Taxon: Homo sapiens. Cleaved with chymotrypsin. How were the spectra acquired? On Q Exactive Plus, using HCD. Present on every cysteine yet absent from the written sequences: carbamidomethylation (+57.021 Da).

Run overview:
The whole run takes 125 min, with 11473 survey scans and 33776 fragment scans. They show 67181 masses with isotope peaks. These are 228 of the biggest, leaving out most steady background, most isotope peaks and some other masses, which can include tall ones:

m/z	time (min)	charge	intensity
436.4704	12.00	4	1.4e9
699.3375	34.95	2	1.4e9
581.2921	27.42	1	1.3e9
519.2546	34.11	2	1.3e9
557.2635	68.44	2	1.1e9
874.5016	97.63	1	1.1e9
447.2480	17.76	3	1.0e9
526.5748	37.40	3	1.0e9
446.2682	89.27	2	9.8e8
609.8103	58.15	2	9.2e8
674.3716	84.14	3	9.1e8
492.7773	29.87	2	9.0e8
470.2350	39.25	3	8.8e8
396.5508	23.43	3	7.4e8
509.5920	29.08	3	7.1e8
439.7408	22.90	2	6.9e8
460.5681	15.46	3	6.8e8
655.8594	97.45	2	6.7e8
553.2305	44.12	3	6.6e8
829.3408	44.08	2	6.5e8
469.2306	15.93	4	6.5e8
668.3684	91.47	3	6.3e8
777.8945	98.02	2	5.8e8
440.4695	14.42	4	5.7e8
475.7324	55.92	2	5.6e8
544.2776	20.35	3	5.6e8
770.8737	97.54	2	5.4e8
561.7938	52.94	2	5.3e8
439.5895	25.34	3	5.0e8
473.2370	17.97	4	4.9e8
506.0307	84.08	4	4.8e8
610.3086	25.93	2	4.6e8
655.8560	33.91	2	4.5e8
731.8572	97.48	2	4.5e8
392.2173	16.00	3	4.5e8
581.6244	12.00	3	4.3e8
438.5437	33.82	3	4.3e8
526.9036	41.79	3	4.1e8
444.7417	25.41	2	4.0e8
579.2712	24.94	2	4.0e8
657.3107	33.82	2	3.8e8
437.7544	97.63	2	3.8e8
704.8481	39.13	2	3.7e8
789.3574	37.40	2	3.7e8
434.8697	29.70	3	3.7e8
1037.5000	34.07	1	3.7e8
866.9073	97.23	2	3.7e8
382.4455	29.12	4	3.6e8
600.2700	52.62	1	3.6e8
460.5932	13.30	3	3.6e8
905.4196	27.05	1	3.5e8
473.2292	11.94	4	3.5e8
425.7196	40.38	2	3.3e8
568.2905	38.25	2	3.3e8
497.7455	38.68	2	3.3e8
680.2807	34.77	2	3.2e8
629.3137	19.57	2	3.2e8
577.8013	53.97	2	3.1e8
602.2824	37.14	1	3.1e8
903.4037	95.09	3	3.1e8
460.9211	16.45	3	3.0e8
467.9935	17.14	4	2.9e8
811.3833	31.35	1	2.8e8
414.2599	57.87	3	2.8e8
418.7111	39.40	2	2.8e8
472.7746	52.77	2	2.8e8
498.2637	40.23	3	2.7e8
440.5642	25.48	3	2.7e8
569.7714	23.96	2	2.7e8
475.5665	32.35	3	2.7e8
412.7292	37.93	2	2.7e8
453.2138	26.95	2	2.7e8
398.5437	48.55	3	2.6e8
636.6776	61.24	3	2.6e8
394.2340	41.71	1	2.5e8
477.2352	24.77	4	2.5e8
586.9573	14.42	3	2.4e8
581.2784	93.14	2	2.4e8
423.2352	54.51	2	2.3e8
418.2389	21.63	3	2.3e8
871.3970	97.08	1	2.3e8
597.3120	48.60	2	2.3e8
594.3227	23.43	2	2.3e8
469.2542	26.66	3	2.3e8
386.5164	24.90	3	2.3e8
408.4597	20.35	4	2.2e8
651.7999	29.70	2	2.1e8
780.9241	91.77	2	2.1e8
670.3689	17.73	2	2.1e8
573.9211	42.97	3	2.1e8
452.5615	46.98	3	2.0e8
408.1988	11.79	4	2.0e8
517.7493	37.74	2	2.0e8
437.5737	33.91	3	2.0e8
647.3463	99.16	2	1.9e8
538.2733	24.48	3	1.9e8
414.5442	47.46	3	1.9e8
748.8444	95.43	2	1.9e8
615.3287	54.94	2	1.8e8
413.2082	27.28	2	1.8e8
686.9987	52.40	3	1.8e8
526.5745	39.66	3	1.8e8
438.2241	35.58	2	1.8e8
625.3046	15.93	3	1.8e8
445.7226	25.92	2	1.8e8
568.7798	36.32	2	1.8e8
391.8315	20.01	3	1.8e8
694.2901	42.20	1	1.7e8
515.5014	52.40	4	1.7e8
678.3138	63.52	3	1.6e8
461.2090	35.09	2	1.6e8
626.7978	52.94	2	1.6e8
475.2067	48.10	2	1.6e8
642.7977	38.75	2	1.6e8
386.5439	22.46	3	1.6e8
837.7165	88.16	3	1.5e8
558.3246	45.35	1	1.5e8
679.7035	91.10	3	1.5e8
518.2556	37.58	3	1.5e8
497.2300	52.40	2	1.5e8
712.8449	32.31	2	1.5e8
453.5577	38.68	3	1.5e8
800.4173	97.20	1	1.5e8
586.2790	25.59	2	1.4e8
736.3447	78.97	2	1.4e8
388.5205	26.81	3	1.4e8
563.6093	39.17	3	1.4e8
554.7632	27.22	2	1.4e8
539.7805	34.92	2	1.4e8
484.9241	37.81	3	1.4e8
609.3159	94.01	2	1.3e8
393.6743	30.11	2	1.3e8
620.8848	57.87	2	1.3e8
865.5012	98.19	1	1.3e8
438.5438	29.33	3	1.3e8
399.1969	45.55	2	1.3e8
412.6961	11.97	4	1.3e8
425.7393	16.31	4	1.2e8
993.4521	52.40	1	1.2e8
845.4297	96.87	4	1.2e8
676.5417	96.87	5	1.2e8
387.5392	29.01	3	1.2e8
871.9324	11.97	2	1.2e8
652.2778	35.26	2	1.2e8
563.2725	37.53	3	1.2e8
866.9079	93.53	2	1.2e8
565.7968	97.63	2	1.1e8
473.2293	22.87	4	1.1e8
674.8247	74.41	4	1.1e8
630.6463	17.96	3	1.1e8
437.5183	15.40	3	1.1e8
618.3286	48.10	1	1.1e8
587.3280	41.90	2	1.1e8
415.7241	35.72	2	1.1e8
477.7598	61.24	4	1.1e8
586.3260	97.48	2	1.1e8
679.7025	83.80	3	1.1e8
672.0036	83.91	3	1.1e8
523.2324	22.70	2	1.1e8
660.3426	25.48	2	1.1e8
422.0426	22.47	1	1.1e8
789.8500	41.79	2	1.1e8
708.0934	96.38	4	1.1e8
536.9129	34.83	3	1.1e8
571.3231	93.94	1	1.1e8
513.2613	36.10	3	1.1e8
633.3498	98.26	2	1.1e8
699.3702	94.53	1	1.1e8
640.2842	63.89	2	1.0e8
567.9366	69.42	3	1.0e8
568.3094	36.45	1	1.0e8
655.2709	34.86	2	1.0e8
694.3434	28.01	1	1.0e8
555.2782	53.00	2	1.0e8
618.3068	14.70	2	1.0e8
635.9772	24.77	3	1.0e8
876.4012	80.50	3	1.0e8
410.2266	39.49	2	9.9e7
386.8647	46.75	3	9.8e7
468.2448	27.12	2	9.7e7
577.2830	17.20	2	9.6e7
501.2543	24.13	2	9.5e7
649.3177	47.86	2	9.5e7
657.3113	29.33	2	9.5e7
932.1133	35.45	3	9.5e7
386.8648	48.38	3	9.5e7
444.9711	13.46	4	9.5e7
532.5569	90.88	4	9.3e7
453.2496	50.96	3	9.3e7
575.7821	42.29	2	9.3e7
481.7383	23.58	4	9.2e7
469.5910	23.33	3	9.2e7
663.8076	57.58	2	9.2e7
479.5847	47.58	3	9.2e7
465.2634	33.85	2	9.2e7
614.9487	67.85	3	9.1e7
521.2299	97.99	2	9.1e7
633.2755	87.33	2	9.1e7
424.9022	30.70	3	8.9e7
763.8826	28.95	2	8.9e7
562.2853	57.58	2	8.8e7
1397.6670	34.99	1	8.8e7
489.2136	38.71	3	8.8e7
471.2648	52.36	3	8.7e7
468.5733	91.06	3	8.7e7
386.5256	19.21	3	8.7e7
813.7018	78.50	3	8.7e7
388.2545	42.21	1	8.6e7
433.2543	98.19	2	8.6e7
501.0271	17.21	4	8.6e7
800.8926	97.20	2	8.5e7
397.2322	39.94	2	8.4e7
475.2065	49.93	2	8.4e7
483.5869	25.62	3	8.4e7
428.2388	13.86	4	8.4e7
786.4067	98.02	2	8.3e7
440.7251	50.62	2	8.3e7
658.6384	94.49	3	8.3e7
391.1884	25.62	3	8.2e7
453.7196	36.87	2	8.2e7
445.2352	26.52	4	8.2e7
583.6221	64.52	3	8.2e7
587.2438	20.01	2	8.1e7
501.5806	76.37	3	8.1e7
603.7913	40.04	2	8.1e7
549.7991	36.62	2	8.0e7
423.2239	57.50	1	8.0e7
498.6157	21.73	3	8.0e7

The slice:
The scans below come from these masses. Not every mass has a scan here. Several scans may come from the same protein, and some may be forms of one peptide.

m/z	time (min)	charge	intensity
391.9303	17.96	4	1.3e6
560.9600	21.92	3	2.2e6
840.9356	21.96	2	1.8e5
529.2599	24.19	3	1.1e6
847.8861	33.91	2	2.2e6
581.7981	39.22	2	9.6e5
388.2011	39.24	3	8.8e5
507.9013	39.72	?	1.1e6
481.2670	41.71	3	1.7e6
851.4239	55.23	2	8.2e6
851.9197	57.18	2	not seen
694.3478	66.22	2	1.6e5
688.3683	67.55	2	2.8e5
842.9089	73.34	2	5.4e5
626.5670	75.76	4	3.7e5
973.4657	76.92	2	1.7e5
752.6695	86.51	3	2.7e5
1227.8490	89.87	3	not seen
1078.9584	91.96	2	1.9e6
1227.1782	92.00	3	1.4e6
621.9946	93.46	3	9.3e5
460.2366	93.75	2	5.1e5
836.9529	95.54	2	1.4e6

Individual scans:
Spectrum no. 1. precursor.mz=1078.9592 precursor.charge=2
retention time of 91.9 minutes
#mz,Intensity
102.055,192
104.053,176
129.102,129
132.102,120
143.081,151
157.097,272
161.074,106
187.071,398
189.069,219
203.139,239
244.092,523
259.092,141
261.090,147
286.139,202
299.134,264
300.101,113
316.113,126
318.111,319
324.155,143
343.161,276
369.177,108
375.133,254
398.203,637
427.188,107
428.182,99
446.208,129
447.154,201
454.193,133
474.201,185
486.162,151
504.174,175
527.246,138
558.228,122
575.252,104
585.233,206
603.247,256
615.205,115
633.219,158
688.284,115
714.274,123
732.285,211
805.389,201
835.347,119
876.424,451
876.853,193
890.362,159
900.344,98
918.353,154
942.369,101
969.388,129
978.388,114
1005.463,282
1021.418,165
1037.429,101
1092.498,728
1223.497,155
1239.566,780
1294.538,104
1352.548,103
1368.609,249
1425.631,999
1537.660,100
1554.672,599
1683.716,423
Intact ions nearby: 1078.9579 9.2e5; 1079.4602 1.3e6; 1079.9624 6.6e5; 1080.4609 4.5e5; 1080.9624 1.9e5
Proposed sequence: VGEGMEEGEFSEAREDMAAL
Chance of being right: 0.99
Peak identities: 1425.631 is y13, 1239.566 is y11, 1092.498 is y10, 1554.672 is y14, 244.092 is internal GEG, 876.424 is y8, 1683.716 is y15, 187.071 is internal GE, 318.111 is internal EGM, 1005.463 is y9, 343.161 is b4, 157.097 is b2, 603.247 is b6, 375.133 is internal GEGM, 1368.609 is y12, 203.139 is y2, 189.069 is internal GM, 732.285 is b7, 585.233 is b6-H2O, 286.139 is b3, 447.154 is internal EGME, 805.389 is y7, 876.853 is b16++, 102.055 is imm(E), 474.201 is b5, 104.053 is imm(M), 918.353 is b9, 143.081 is internal AA, 261.090 is internal ME, 259.092 is internal EE, 969.388 is b18-NH3++, 129.102 is a2, 446.208 is a5, 316.113 is internal EEG, 714.274 is b7-H2O, 132.102 is y1, 300.101 is internal EGM-H2O, 161.074 is internal GM-CO, 575.252 is a6, 942.369 is b17++, 900.344 is b9-H2O

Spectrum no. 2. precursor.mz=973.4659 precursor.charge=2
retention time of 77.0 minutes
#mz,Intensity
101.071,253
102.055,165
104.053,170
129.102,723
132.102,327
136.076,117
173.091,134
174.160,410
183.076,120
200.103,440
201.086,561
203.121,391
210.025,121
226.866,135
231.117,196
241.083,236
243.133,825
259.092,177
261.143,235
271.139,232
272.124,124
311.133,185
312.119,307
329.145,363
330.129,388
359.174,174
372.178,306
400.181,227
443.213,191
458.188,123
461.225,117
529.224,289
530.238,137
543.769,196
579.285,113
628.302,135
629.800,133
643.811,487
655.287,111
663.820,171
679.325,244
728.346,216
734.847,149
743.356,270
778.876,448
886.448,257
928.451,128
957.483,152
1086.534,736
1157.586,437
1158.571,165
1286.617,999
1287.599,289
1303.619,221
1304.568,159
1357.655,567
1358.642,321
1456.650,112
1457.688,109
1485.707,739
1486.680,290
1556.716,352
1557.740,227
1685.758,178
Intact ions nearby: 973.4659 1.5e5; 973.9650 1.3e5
Proposed sequence: MVQNGLSRAEAEAQAEEL
Chance of being right: 0.99
Peak identities: 1286.617 is b12, 243.133 is y2-H2O, 1485.707 is b14, 1086.534 is b10, 1357.655 is b13, 201.086 is internal AE, 643.811 is b12++, 778.876 is b15++, 200.103 is internal AQ, 1157.586 is b11, 203.121 is a2, 330.129 is internal EAE, 329.145 is internal EAQ, 132.102 is y1, 312.119 is internal EAE-H2O, 372.178 is y3-H2O, 743.356 is b14++, 886.448 is b8, 101.071 is imm(Q), 679.325 is b13++, 241.083 is internal EE-H2O, 261.143 is y2, 271.139 is internal AQA, 400.181 is internal AEAQ, 1303.619 is y12, 728.346 is y14-H2O++, 231.117 is b2, 543.769 is b10++, 443.213 is y4-H2O, 311.133 is internal EAQ-H2O, 1685.758 is b16, 259.092 is internal EE, 359.174 is b3, 104.053 is imm(M), 102.055 is imm(E), 957.483 is b9, 734.847 is b14-NH3++, 530.238 is b5, 173.091 is internal AE-CO, 272.124 is internal AEA, 458.188 is internal QAEE, 183.076 is internal AE-H2O, 461.225 is y4, 579.285 is b11++

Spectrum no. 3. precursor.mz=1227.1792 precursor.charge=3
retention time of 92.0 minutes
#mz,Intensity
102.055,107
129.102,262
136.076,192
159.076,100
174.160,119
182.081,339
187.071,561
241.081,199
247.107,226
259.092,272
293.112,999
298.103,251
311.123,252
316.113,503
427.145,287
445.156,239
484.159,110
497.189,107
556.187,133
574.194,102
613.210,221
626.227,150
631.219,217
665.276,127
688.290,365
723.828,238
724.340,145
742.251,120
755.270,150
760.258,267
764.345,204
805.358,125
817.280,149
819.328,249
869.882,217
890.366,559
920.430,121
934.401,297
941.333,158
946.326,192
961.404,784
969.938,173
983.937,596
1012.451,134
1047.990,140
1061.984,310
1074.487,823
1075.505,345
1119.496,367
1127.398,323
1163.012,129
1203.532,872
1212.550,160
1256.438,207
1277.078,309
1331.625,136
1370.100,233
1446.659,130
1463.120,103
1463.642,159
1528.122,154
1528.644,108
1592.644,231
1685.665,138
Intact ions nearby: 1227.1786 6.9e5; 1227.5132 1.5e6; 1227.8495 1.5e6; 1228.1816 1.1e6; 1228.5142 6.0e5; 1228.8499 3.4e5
Proposed sequence: SEAREDMAALEKDYEEVGVDSVEGEGEEEGEEY
Chance of being right: 0.99
Peak identities: 293.112 is y2-H2O, 1203.532 is b11, 1074.487 is b10, 961.404 is b9, 983.937 is b17++, 187.071 is internal EG, 890.366 is b8, 316.113 is internal EGE, 1119.496 is b20++, 688.290 is b6, 182.081 is y1, 1127.398 is y10, 1061.984 is b19++, 1277.078 is b23++, 934.401 is b16++, 259.092 is internal EE, 311.123 is y2, 298.103 is internal EGE-H2O, 819.328 is b7, 445.156 is internal EGEE, 723.828 is b13++, 1370.100 is b25++, 869.882 is b15++, 1256.438 is y11, 241.081 is internal EE-H2O, 136.076 is imm(Y), 1212.550 is b22++, 941.333 is y8, 755.270 is y6, 626.227 is y5, 1331.625 is b12, 1012.451 is b18++, 1446.659 is b13, 1163.012 is b21++, 805.358 is b14++, 497.189 is y4, 102.055 is imm(E), 1463.120 is b27++, 159.076 is internal EG-CO

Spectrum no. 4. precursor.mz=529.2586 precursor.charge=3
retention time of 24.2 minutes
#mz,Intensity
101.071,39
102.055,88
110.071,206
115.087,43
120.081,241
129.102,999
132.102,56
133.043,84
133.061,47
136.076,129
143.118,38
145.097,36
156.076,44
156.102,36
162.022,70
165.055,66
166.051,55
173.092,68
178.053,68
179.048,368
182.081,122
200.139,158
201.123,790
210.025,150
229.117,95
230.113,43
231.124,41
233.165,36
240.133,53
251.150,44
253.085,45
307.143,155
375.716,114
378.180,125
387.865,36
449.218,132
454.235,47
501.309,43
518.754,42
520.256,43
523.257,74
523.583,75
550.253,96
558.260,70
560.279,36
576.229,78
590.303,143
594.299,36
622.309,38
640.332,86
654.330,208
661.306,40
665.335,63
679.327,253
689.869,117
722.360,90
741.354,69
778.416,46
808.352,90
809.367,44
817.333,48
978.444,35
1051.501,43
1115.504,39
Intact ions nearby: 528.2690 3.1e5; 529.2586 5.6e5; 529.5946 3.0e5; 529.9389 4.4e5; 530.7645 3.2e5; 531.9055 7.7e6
Proposed sequence: DINKHGLEETAAKC
Chance of being right: 0.99
Peak identities: 201.123 is a2, 179.048 is y1, 679.327 is y12++, 110.071 is imm(H), 200.139 is internal AK, 307.143 is y2, 590.303 is b5-H2O, 449.218 is y4, 378.180 is y3, 229.117 is b2, 808.352 is y7, 102.055 is imm(E), 133.043 is imm(C(cam)), 523.583 is parent-NH3+++, 523.257 is parent-H2O+++, 558.260 is y10++, 173.092 is internal TA, 665.335 is b6, 454.235 is b8++, 778.416 is b7, 518.754 is b9++, 1115.504 is y10, 622.309 is y11++, 560.279 is b10-H2O++, 145.097 is internal TA-CO, 978.444 is y9

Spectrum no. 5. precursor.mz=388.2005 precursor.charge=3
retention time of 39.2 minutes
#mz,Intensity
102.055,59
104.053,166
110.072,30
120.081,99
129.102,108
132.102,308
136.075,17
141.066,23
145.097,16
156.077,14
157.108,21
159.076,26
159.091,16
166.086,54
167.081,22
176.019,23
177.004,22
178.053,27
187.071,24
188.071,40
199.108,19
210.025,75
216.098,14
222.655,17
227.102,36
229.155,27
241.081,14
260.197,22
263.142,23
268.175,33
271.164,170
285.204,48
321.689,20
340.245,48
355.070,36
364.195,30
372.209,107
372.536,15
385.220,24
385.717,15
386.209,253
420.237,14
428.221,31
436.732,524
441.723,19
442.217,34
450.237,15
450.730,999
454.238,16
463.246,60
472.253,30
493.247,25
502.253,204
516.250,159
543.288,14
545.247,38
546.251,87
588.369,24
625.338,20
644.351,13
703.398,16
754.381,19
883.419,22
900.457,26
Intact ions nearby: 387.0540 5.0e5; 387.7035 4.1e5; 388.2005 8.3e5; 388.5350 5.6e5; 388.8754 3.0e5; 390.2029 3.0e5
Proposed sequence: RLRDTEEML
Chance of being right: 0.99
Peak identities: 450.730 is b7++, 132.102 is y1, 386.209 is b6++, 271.164 is b4++, 104.053 is imm(M), 516.250 is b8++, 102.055 is imm(E), 442.217 is b7-NH3++, 900.457 is b7, 385.220 is internal LRD, 263.142 is y2, 883.419 is b7-NH3, 625.338 is b5-NH3, 321.689 is b5++, 441.723 is b7-H2O++, 754.381 is b6-NH3

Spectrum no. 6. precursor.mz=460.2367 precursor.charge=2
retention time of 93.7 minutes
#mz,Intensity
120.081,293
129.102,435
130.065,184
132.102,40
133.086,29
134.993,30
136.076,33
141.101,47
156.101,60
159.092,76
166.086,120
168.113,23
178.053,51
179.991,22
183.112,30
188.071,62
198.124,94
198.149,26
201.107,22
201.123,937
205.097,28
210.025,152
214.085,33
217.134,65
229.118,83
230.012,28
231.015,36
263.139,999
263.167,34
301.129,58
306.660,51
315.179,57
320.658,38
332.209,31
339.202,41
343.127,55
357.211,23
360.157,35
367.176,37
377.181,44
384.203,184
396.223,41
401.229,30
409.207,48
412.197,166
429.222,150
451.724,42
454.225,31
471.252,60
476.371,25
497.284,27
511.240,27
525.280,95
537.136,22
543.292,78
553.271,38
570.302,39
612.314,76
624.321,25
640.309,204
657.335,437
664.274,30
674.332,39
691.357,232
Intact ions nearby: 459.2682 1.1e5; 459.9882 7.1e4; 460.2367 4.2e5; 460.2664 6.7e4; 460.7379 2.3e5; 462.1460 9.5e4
Proposed sequence: DIKWNPF
Chance of being right: 0.99
Peak identities: 263.139 is y2, 201.123 is a2, 657.335 is b5, 120.081 is imm(F), 691.357 is y5, 640.309 is b5-NH3, 429.222 is internal KWN, 166.086 is y1, 525.280 is b4-H2O, 229.118 is b2, 543.292 is b4, 159.092 is imm(W), 301.129 is internal WN, 315.179 is internal KW, 377.181 is y3, 451.724 is parent-NH3++, 339.202 is b3-H2O, 674.332 is y5-NH3, 320.658 is b5-NH3++, 360.157 is y3-NH3, 357.211 is b3

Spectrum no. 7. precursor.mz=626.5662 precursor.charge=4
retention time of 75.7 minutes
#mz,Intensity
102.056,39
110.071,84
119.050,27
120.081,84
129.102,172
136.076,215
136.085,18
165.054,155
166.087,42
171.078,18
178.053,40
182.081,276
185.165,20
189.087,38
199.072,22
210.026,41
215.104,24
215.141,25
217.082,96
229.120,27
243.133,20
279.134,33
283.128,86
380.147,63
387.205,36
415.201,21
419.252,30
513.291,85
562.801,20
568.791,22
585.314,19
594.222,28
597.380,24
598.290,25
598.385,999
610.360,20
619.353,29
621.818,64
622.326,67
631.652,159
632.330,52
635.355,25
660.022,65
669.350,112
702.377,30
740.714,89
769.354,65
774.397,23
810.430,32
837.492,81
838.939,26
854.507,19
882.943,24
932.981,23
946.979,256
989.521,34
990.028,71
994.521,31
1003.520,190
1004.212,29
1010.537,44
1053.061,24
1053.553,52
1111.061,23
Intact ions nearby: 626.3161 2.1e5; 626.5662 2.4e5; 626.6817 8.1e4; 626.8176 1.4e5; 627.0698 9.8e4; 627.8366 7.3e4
Proposed sequence: GPEREAEPAKEARVVGSELVDTY at M+1
Chance of being right: 0.90
Peak identities: 182.081 is y1, 946.979 is b18++, 136.076 is imm(Y), 1003.520 is b19++, 631.652 is b18+++, 669.350 is b19+++, 740.714 is b21+++, 283.128 is y2, 769.354 is b7, 621.818 is parent-H2O++++, 380.147 is y3-H2O, 102.056 is imm(E), 810.430 is b15++, 994.521 is b19-H2O++, 702.377 is b20+++, 838.939 is b16++, 1053.061 is b20++, 774.397 is b22+++

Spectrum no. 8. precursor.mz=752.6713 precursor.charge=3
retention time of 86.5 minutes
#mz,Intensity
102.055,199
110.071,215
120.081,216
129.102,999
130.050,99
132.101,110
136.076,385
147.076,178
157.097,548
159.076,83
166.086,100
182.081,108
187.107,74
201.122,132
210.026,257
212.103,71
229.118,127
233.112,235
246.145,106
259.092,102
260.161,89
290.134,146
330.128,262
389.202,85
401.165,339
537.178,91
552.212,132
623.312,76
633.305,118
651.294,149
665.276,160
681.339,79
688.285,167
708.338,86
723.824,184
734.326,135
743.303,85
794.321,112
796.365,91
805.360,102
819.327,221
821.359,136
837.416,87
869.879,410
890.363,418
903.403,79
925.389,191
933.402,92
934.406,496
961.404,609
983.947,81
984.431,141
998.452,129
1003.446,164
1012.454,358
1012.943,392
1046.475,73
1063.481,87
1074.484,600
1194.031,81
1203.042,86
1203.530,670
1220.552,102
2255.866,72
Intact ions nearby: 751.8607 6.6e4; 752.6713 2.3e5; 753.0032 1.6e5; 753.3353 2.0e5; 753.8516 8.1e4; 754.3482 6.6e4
Relative to scan 3, the neutral mass is about 1423.52 Da lighter. The peaks in common include that scan's b10, b11, b13++, b14++, b15++, b16++, b17++ and b18++.
Proposed sequence: SEAREDMAALEKDYEEVGVD
Chance of being right: 0.99
Peak identities: 129.102 is internal VG-CO, 1203.530 is b11, 961.404 is b9, 1074.484 is b10, 157.097 is internal VG, 934.406 is b16++, 890.363 is b8, 869.879 is b15++, 136.076 is imm(Y), 1012.454 is b18++, 401.165 is b7-H2O++, 233.112 is y2, 819.327 is b7, 102.055 is imm(E), 723.824 is b13++, 688.285 is b6, 1003.446 is b18-H2O++, 290.134 is y3, 201.122 is internal EV-CO, 229.118 is internal EV, 805.360 is b14++, 259.092 is internal EE, 933.402 is a9, 537.178 is internal DYEE, 796.365 is b14-H2O++, 389.202 is y4, 983.947 is b17++

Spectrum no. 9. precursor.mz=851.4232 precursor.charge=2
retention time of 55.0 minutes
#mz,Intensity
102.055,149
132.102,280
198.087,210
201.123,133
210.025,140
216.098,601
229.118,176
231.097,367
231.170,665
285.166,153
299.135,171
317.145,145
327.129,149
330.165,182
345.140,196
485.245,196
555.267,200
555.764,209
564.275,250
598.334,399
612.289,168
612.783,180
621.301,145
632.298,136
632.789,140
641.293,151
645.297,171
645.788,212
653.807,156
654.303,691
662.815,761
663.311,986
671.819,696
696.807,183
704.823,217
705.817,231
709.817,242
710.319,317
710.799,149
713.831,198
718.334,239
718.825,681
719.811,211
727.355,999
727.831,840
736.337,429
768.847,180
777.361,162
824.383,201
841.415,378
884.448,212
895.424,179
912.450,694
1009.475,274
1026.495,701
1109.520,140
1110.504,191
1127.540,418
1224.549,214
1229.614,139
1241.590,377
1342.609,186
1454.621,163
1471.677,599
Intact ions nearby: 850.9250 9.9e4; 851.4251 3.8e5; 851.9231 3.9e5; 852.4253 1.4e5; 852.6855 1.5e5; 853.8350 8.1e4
Proposed sequence: QREALENANTNTEVL
Chance of being right: 0.99
Peak identities: 663.311 is b12-NH3++, 727.831 is b13-NH3++, 662.815 is b12-H2O++, 1026.495 is b9, 671.819 is b12++, 912.450 is b8, 231.170 is y2, 216.098 is internal NT, 1471.677 is b13, 736.337 is b13++, 1127.540 is b10, 598.334 is b5, 841.415 is b7, 1241.590 is b11, 231.097 is internal TE, 132.102 is y1, 1009.475 is b9-NH3, 564.275 is b10++, 1224.549 is b11-NH3, 198.087 is internal NT-H2O, 555.764 is b10-NH3++, 824.383 is b7-NH3, 555.267 is b10-H2O++, 345.140 is internal NTE, 485.245 is b4, 1110.504 is b10-NH3, 330.165 is internal TEV, 612.783 is b11-NH3++, 895.424 is b8-NH3, 229.118 is internal EV, 299.135 is internal TNT-H2O, 612.289 is b11-H2O++, 777.361 is b14-NH3++, 285.166 is b2, 327.129 is internal NTE-H2O, 102.055 is imm(E), 317.145 is internal TNT, 621.301 is b11++, 1109.520 is b10-H2O, 201.123 is internal EV-CO

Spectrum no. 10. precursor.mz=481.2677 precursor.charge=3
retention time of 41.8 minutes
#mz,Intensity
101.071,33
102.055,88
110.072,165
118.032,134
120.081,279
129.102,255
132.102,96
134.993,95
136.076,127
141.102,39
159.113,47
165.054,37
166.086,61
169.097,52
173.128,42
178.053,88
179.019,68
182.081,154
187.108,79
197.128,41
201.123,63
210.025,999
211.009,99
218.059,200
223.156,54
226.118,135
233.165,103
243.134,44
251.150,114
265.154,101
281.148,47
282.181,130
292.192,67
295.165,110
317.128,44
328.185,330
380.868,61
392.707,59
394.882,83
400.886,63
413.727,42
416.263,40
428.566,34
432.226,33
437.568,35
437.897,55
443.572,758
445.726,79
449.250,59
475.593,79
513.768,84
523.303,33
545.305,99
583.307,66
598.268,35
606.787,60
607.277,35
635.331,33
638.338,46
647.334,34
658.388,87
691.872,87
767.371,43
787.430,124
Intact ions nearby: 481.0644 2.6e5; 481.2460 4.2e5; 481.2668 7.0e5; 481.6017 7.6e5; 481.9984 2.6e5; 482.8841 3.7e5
Proposed sequence: RRINDEIERQL
Chance of being right: 0.90
Peak identities: 328.185 is b5++, 787.430 is y6, 545.305 is y4, 132.102 is y1, 102.055 is imm(E), 658.388 is y5, 513.768 is b8++, 475.593 is parent-NH3+++, 583.307 is b9-NH3++, 392.707 is b6++, 449.250 is b7++, 638.338 is b5-NH3, 243.134 is y2-NH3, 416.263 is y3, 647.334 is b10-NH3++, 101.071 is imm(Q)

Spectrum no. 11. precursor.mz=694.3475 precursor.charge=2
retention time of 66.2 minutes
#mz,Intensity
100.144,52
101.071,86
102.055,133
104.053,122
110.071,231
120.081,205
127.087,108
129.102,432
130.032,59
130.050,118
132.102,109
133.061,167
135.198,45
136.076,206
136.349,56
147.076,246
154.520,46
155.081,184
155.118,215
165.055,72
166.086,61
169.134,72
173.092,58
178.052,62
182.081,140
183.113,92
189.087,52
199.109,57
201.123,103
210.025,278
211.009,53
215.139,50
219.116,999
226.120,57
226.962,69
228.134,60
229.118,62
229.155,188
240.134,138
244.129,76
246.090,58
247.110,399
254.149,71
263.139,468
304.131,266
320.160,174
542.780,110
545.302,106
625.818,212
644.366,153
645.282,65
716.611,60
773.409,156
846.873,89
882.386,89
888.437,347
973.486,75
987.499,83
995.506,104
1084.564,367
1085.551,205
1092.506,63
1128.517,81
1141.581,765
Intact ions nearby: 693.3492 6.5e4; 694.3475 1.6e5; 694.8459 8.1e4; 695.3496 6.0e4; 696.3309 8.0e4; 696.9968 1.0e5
Proposed sequence: M[Oxidation]VGPVDEVRELQ
Chance of being right: 0.99
Peak identities: 219.116 is a2, 1141.581 is y10, 247.110 is b2, 1084.564 is y9, 888.437 is y7, 304.131 is b3, 147.076 is y1, 155.081 is internal GP, 773.409 is y6, 644.366 is y5, 240.134 is b3-CH4SO, 102.055 is imm(E), 104.053 is imm(M), 130.050 is y1-NH3, 542.780 is y9++, 127.087 is internal GP-CO, 545.302 is y4, 201.123 is internal EV-CO, 183.113 is b2-CH4SO, 101.071 is imm(Q), 987.499 is y8, 1128.517 is b10, 254.149 is internal VGP, 229.118 is internal EV

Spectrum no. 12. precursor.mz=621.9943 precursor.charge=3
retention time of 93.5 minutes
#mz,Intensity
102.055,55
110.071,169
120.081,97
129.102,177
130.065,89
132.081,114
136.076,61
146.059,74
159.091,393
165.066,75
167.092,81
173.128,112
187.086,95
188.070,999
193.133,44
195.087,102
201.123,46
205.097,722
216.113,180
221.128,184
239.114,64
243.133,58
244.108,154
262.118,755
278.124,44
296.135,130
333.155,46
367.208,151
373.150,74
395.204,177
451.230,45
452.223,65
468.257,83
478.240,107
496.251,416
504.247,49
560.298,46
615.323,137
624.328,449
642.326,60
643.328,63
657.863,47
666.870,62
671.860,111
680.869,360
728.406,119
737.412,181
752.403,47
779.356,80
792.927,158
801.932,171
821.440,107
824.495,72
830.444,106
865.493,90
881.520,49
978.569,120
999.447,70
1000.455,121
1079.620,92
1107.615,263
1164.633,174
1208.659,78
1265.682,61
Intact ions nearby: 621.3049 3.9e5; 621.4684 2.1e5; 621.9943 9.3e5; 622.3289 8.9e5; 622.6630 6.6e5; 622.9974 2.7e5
Proposed sequence: SIGHTPADARIQILEGW
Chance of being right: 0.99
Peak identities: 262.118 is y2, 205.097 is y1, 624.328 is b12++, 496.251 is b5, 159.091 is imm(W), 680.869 is b13++, 737.412 is b14++, 395.204 is b4, 801.932 is b15++, 110.071 is imm(H), 792.927 is b15-H2O++, 244.108 is y2-H2O, 367.208 is a4, 615.323 is b12-H2O++, 296.135 is internal GHT, 728.406 is b14-H2O++, 173.128 is a2, 671.860 is b13-H2O++, 478.240 is b5-H2O, 821.440 is b16-H2O++, 830.444 is b16++, 195.087 is internal GH, 187.086 is y1-H2O, 468.257 is a5, 167.092 is internal GH-CO, 373.150 is y3-H2O, 239.114 is internal HT, 243.133 is internal LE, 102.055 is imm(E), 504.247 is y4, 560.298 is b11++, 201.123 is b2, 278.124 is internal GHT-H2O

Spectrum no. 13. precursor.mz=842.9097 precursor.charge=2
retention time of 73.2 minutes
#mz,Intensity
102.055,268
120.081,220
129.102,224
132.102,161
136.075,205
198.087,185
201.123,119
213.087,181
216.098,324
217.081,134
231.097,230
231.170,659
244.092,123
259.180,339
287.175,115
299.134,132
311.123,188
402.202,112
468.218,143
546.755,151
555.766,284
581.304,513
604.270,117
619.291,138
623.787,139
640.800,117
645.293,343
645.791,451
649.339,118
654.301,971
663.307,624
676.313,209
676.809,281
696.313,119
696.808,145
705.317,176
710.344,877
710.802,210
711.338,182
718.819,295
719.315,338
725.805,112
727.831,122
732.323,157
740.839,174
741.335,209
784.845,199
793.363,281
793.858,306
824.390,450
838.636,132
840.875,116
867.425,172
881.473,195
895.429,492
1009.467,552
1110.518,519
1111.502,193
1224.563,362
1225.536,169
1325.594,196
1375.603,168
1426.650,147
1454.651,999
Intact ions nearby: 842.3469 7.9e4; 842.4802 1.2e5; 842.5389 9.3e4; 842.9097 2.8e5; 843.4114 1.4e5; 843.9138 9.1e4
Against scan 9, this peptide measures about 17.03 Da lighter. Recurring here: that scan's y1 and y2. Moved by the same mass: scan 9's b4 to 468.218, b5 to 581.304, b7 to 824.390, b8 to 895.429, b9 to 1009.467.
Proposed sequence: [Gln->pyro-Glu]-QREALENANTNTEVL
Chance of being right: 0.99
Peak identities: 1454.651 is b13, 654.301 is b12-H2O++, 710.344 is b6, 231.170 is y2, 663.307 is b12++, 1009.467 is b9, 1110.518 is b10, 581.304 is b5, 895.429 is b8, 824.390 is b7, 1224.563 is b11, 719.315 is b13-NH3++, 216.098 is internal NT, 718.819 is b13-H2O++, 555.766 is b10++, 102.055 is imm(E), 231.097 is internal TE, 1325.594 is b12, 198.087 is internal NT-H2O, 213.087 is internal TE-H2O, 132.102 is y1, 546.755 is b10-H2O++, 1426.650 is a13, 468.218 is b4, 244.092 is internal EN, 727.831 is b13++, 604.270 is b11-NH3++

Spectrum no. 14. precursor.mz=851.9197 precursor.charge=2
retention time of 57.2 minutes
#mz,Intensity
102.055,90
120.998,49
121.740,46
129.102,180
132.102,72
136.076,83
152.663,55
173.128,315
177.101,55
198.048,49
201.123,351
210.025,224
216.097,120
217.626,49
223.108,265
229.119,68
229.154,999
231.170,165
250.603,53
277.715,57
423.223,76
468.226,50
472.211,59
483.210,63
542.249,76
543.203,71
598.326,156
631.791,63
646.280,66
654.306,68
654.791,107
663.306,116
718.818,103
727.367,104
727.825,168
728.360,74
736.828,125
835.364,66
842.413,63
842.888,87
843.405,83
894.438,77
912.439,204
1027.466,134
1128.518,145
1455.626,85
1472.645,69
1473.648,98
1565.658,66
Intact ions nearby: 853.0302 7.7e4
Compared with scan 9, the neutral mass is about 0.99 Da heavier. The peaks in common include that scan's b5, b8, y1 and y2. Shifted by that mass, divided by the ion's charge: that scan's b9 to 1027.466, b10 to 1128.518, b13 to 1472.645, b13++ to 736.828.
Proposed sequence: QREALENAN[Deamidated]TNTEVL
Chance of being right: 0.90
Peak identities: 912.439 is b8, 727.825 is b13-H2O++, 231.170 is y2, 598.326 is b5, 1128.518 is b10, 1027.466 is b9, 736.828 is b13++, 663.306 is b12-H2O++, 727.367 is b6, 1473.648 is b13 isotope, 102.055 is imm(E), 1455.626 is b13-NH3, 843.405 is parent-NH3++, 894.438 is b8-H2O, 132.102 is y1, 1472.645 is b13

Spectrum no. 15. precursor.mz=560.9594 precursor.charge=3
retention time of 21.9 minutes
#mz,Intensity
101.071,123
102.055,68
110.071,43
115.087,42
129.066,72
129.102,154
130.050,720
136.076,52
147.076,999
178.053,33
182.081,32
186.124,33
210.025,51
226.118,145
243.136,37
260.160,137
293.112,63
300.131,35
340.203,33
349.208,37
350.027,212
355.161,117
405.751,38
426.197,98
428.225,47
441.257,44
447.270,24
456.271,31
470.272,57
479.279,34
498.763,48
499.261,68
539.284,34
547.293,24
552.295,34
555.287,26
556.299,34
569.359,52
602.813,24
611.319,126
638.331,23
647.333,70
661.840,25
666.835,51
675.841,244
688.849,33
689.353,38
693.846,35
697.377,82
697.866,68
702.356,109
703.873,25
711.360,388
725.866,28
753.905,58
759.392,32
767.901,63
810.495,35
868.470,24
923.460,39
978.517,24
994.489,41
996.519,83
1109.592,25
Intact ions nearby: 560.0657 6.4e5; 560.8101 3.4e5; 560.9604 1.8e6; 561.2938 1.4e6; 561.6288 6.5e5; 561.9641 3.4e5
Proposed sequence: GAGGGKAGKGGPTPQEAIQ
Chance of being right: 0.99
Peak identities: 147.076 is y1, 130.050 is y1-NH3, 711.360 is b17++, 675.841 is b16++, 226.118 is internal PQ, 260.160 is y2, 611.319 is b15++, 101.071 is a2, 355.161 is internal PQE, 702.356 is b17-H2O++, 426.197 is internal PQEA, 996.519 is b13, 129.066 is b2, 499.261 is b7, 102.055 is imm(E), 767.901 is b18++, 666.835 is b16-H2O++, 498.763 is b13++, 428.225 is b6, 243.136 is y2-NH3, 300.131 is b5, 539.284 is internal PQEAI, 186.124 is internal GK, 759.392 is b18-NH3++, 555.287 is parent-NH3+++, 547.293 is b14++, 602.813 is b15-NH3++, 978.517 is b13-H2O

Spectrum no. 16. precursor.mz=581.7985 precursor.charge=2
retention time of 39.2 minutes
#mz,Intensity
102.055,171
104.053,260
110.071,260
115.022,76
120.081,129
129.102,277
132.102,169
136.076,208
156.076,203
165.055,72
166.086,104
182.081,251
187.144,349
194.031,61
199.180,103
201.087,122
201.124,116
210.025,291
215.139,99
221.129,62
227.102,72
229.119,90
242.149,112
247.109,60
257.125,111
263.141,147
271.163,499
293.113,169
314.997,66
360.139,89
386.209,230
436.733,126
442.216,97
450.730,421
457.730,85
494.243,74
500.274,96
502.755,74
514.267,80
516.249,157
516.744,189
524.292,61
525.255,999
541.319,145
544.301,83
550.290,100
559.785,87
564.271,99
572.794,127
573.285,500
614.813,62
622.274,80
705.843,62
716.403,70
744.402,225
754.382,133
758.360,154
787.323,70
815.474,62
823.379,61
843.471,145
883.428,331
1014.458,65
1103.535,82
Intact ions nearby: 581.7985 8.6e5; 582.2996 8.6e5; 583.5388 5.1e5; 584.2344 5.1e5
Same neutral mass as scan 5, in a different charge state and at about the same time. Shared peaks include that scan's b4++, b6++, b7++, b8++, y1 and y2.
Proposed sequence: RLRDTEEML
Chance of being right: 0.99
Peak identities: 573.285 is parent-NH3++, 271.163 is b4++, 450.730 is b7++, 883.428 is b7-NH3, 104.053 is imm(M), 386.209 is b6++, 102.055 is imm(E), 132.102 is y1, 516.249 is b8++, 263.141 is y2, 541.319 is b4, 754.382 is b6-NH3, 572.794 is parent-H2O++, 442.216 is b7-NH3++, 360.139 is internal TEE, 622.274 is y5, 1014.458 is b8-NH3, 524.292 is b4-NH3

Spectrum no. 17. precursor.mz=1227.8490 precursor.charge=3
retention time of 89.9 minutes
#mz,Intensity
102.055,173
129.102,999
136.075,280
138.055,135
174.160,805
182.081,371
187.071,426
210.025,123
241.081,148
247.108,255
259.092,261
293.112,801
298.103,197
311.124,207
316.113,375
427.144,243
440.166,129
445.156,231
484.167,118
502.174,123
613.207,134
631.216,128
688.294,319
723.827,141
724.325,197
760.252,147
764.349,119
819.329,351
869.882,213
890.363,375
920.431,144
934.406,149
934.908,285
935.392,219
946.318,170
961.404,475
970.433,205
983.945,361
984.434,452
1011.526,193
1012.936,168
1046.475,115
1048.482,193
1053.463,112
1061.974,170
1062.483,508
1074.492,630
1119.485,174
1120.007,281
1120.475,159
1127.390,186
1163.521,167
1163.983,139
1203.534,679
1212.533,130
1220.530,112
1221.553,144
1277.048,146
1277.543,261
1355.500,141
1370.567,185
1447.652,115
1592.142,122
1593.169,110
Proposed sequence: SEAREDMAALEKDYEEVGVDSVEGEGEEEGEEY at M+2
Chance of being right: 0.99
Peak identities: 293.112 is y2-H2O, 1203.534 is b11, 1074.492 is b10, 1062.483 is b19++ isotope, 961.404 is b9, 187.071 is internal EG, 316.113 is internal EGE, 890.363 is b8, 182.081 is y1, 983.945 is b17++, 819.329 is b7, 688.294 is b6, 934.908 is b16++ isotope, 136.075 is imm(Y), 259.092 is internal EE, 1277.543 is b23++ isotope, 445.156 is internal EGEE, 869.882 is b15++, 311.124 is y2, 298.103 is internal EGE-H2O, 724.325 is b13++ isotope, 1127.390 is y10, 1119.485 is b20++, 102.055 is imm(E), 1061.974 is b19++, 934.406 is b16++, 241.081 is internal EE-H2O, 1277.048 is b23++, 723.827 is b13++, 1355.500 is y12, 1212.533 is b22++, 440.166 is y3, 1053.463 is b19-NH3++

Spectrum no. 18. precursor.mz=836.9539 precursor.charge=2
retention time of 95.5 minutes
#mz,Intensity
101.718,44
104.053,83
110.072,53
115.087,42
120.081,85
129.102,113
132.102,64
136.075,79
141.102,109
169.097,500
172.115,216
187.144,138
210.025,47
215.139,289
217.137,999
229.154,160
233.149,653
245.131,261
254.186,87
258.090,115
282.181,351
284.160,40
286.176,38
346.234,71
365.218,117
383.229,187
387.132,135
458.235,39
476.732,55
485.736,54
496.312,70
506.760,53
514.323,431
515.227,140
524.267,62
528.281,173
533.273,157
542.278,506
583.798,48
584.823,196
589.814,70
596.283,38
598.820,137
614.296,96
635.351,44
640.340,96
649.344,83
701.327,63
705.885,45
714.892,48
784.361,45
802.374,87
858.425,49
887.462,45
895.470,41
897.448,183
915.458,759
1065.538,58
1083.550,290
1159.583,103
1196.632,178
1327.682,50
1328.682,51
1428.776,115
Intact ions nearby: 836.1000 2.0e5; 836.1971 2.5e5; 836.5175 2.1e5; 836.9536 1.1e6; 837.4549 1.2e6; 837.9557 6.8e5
Proposed sequence: MIPCEKVSTLPAITL
Chance of being right: 0.90
Peak identities: 217.137 is a2, 233.149 is y2, 514.323 is y5, 282.181 is internal LPA, 215.139 is y2-H2O, 245.131 is b2, 383.229 is internal TLPA, 515.227 is internal PCEK, 387.132 is internal PCE, 1428.776 is y13, 1159.583 is b10, 614.296 is internal PCEKV, 104.053 is imm(M), 346.234 is y3, 496.312 is y5-H2O, 132.102 is y1, 701.327 is internal PCEKVS, 1328.682 is b12 isotope, 1327.682 is b12, 858.425 is b7, 714.892 is y13++, 705.885 is y13-H2O++, 286.176 is internal AIT

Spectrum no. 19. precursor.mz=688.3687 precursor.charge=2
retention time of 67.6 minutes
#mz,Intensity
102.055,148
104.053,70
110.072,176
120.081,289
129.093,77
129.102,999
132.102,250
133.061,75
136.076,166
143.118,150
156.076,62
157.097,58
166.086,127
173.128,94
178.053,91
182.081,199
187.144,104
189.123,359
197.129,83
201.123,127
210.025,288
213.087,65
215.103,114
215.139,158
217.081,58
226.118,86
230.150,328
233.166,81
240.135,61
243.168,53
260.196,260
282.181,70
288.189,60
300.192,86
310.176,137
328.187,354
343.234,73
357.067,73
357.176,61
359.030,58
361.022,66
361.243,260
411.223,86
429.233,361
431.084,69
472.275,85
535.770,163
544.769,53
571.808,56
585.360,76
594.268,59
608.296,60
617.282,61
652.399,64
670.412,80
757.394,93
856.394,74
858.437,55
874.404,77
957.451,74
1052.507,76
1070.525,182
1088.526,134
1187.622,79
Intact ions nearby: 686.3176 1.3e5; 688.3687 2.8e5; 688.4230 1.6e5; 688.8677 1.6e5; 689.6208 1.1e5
Proposed sequence: LTKELGDTETVGL
Chance of being right: 0.99
Peak identities: 189.123 is y2, 132.102 is y1, 1070.525 is b10-H2O, 535.770 is b10-H2O++, 215.139 is b2, 102.055 is imm(E), 1088.526 is b10, 187.144 is a2, 757.394 is b7, 472.275 is b4, 197.129 is b2-H2O, 1187.622 is b11, 585.360 is b5, 343.234 is b3, 288.189 is y3, 544.769 is b10++

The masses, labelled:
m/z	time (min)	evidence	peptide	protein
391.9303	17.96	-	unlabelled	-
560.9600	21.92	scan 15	GAGGGKAGKGGPTPQEAIQ	CHMP4B
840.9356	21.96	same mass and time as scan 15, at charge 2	GAGGGKAGKGGPTPQEAIQ	CHMP4B
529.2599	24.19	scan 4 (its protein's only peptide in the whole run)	DINKHGLEETAAKC	HSD17B11 (rests on one peptide)
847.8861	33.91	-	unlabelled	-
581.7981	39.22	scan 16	RLRDTEEML	CHMP4B
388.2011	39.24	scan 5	RLRDTEEML	CHMP4B
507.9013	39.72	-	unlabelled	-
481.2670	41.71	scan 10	RRINDEIERQL	-
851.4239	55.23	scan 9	QREALENANTNTEVL	CHMP4B
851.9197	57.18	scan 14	QREALENAN[Deamidated]TNTEVL	CHMP4B
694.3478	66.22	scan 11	M[Oxidation]VGPVDEVRELQ	CTSD
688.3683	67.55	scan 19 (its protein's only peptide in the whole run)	LTKELGDTETVGL	PDZD2 (rests on one peptide)
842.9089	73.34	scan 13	[Gln->pyro-Glu]-QREALENANTNTEVL	CHMP4B
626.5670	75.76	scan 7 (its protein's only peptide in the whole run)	GPEREAEPAKEARVVGSELVDTY at M+1	NISCH (rests on one peptide)
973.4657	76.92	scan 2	MVQNGLSRAEAEAQAEEL	PC
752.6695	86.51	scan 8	SEAREDMAALEKDYEEVGVD	TUBA1A (or a close relative)
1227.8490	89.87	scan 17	SEAREDMAALEKDYEEVGVDSVEGEGEEEGEEY at M+2	TUBA1A (or a close relative)
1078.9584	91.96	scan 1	VGEGMEEGEFSEAREDMAAL	TUBA1A (or a close relative)
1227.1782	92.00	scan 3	SEAREDMAALEKDYEEVGVDSVEGEGEEEGEEY	TUBA1A (or a close relative)
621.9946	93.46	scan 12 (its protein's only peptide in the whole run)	SIGHTPADARIQILEGW	NQO1 (rests on one peptide)
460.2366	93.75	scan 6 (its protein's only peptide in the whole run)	DIKWNPF	CORO2B (rests on one peptide)
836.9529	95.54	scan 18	MIPCEKVSTLPAITL	CTSD

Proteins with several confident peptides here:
- Scans 1, 3, 8 and 17: 3 peptides of Tubulin alpha-1A chain (TUBA1A, Q71U36). These scans cover residues 409-451 of its 451 residues. Each could also come from a close relative.
- Scans 5, 9, 13, 14, 15 and 16: 3 peptides of Charged multivesicular body protein 4b (CHMP4B, Q9H444). These scans cover residues 9-36 and 92-106 of its 224 residues.
- Scans 11 and 18: 2 peptides of Cathepsin D (CTSD, P07339). These scans cover residues 301-312 and 326-340 of its 412 residues.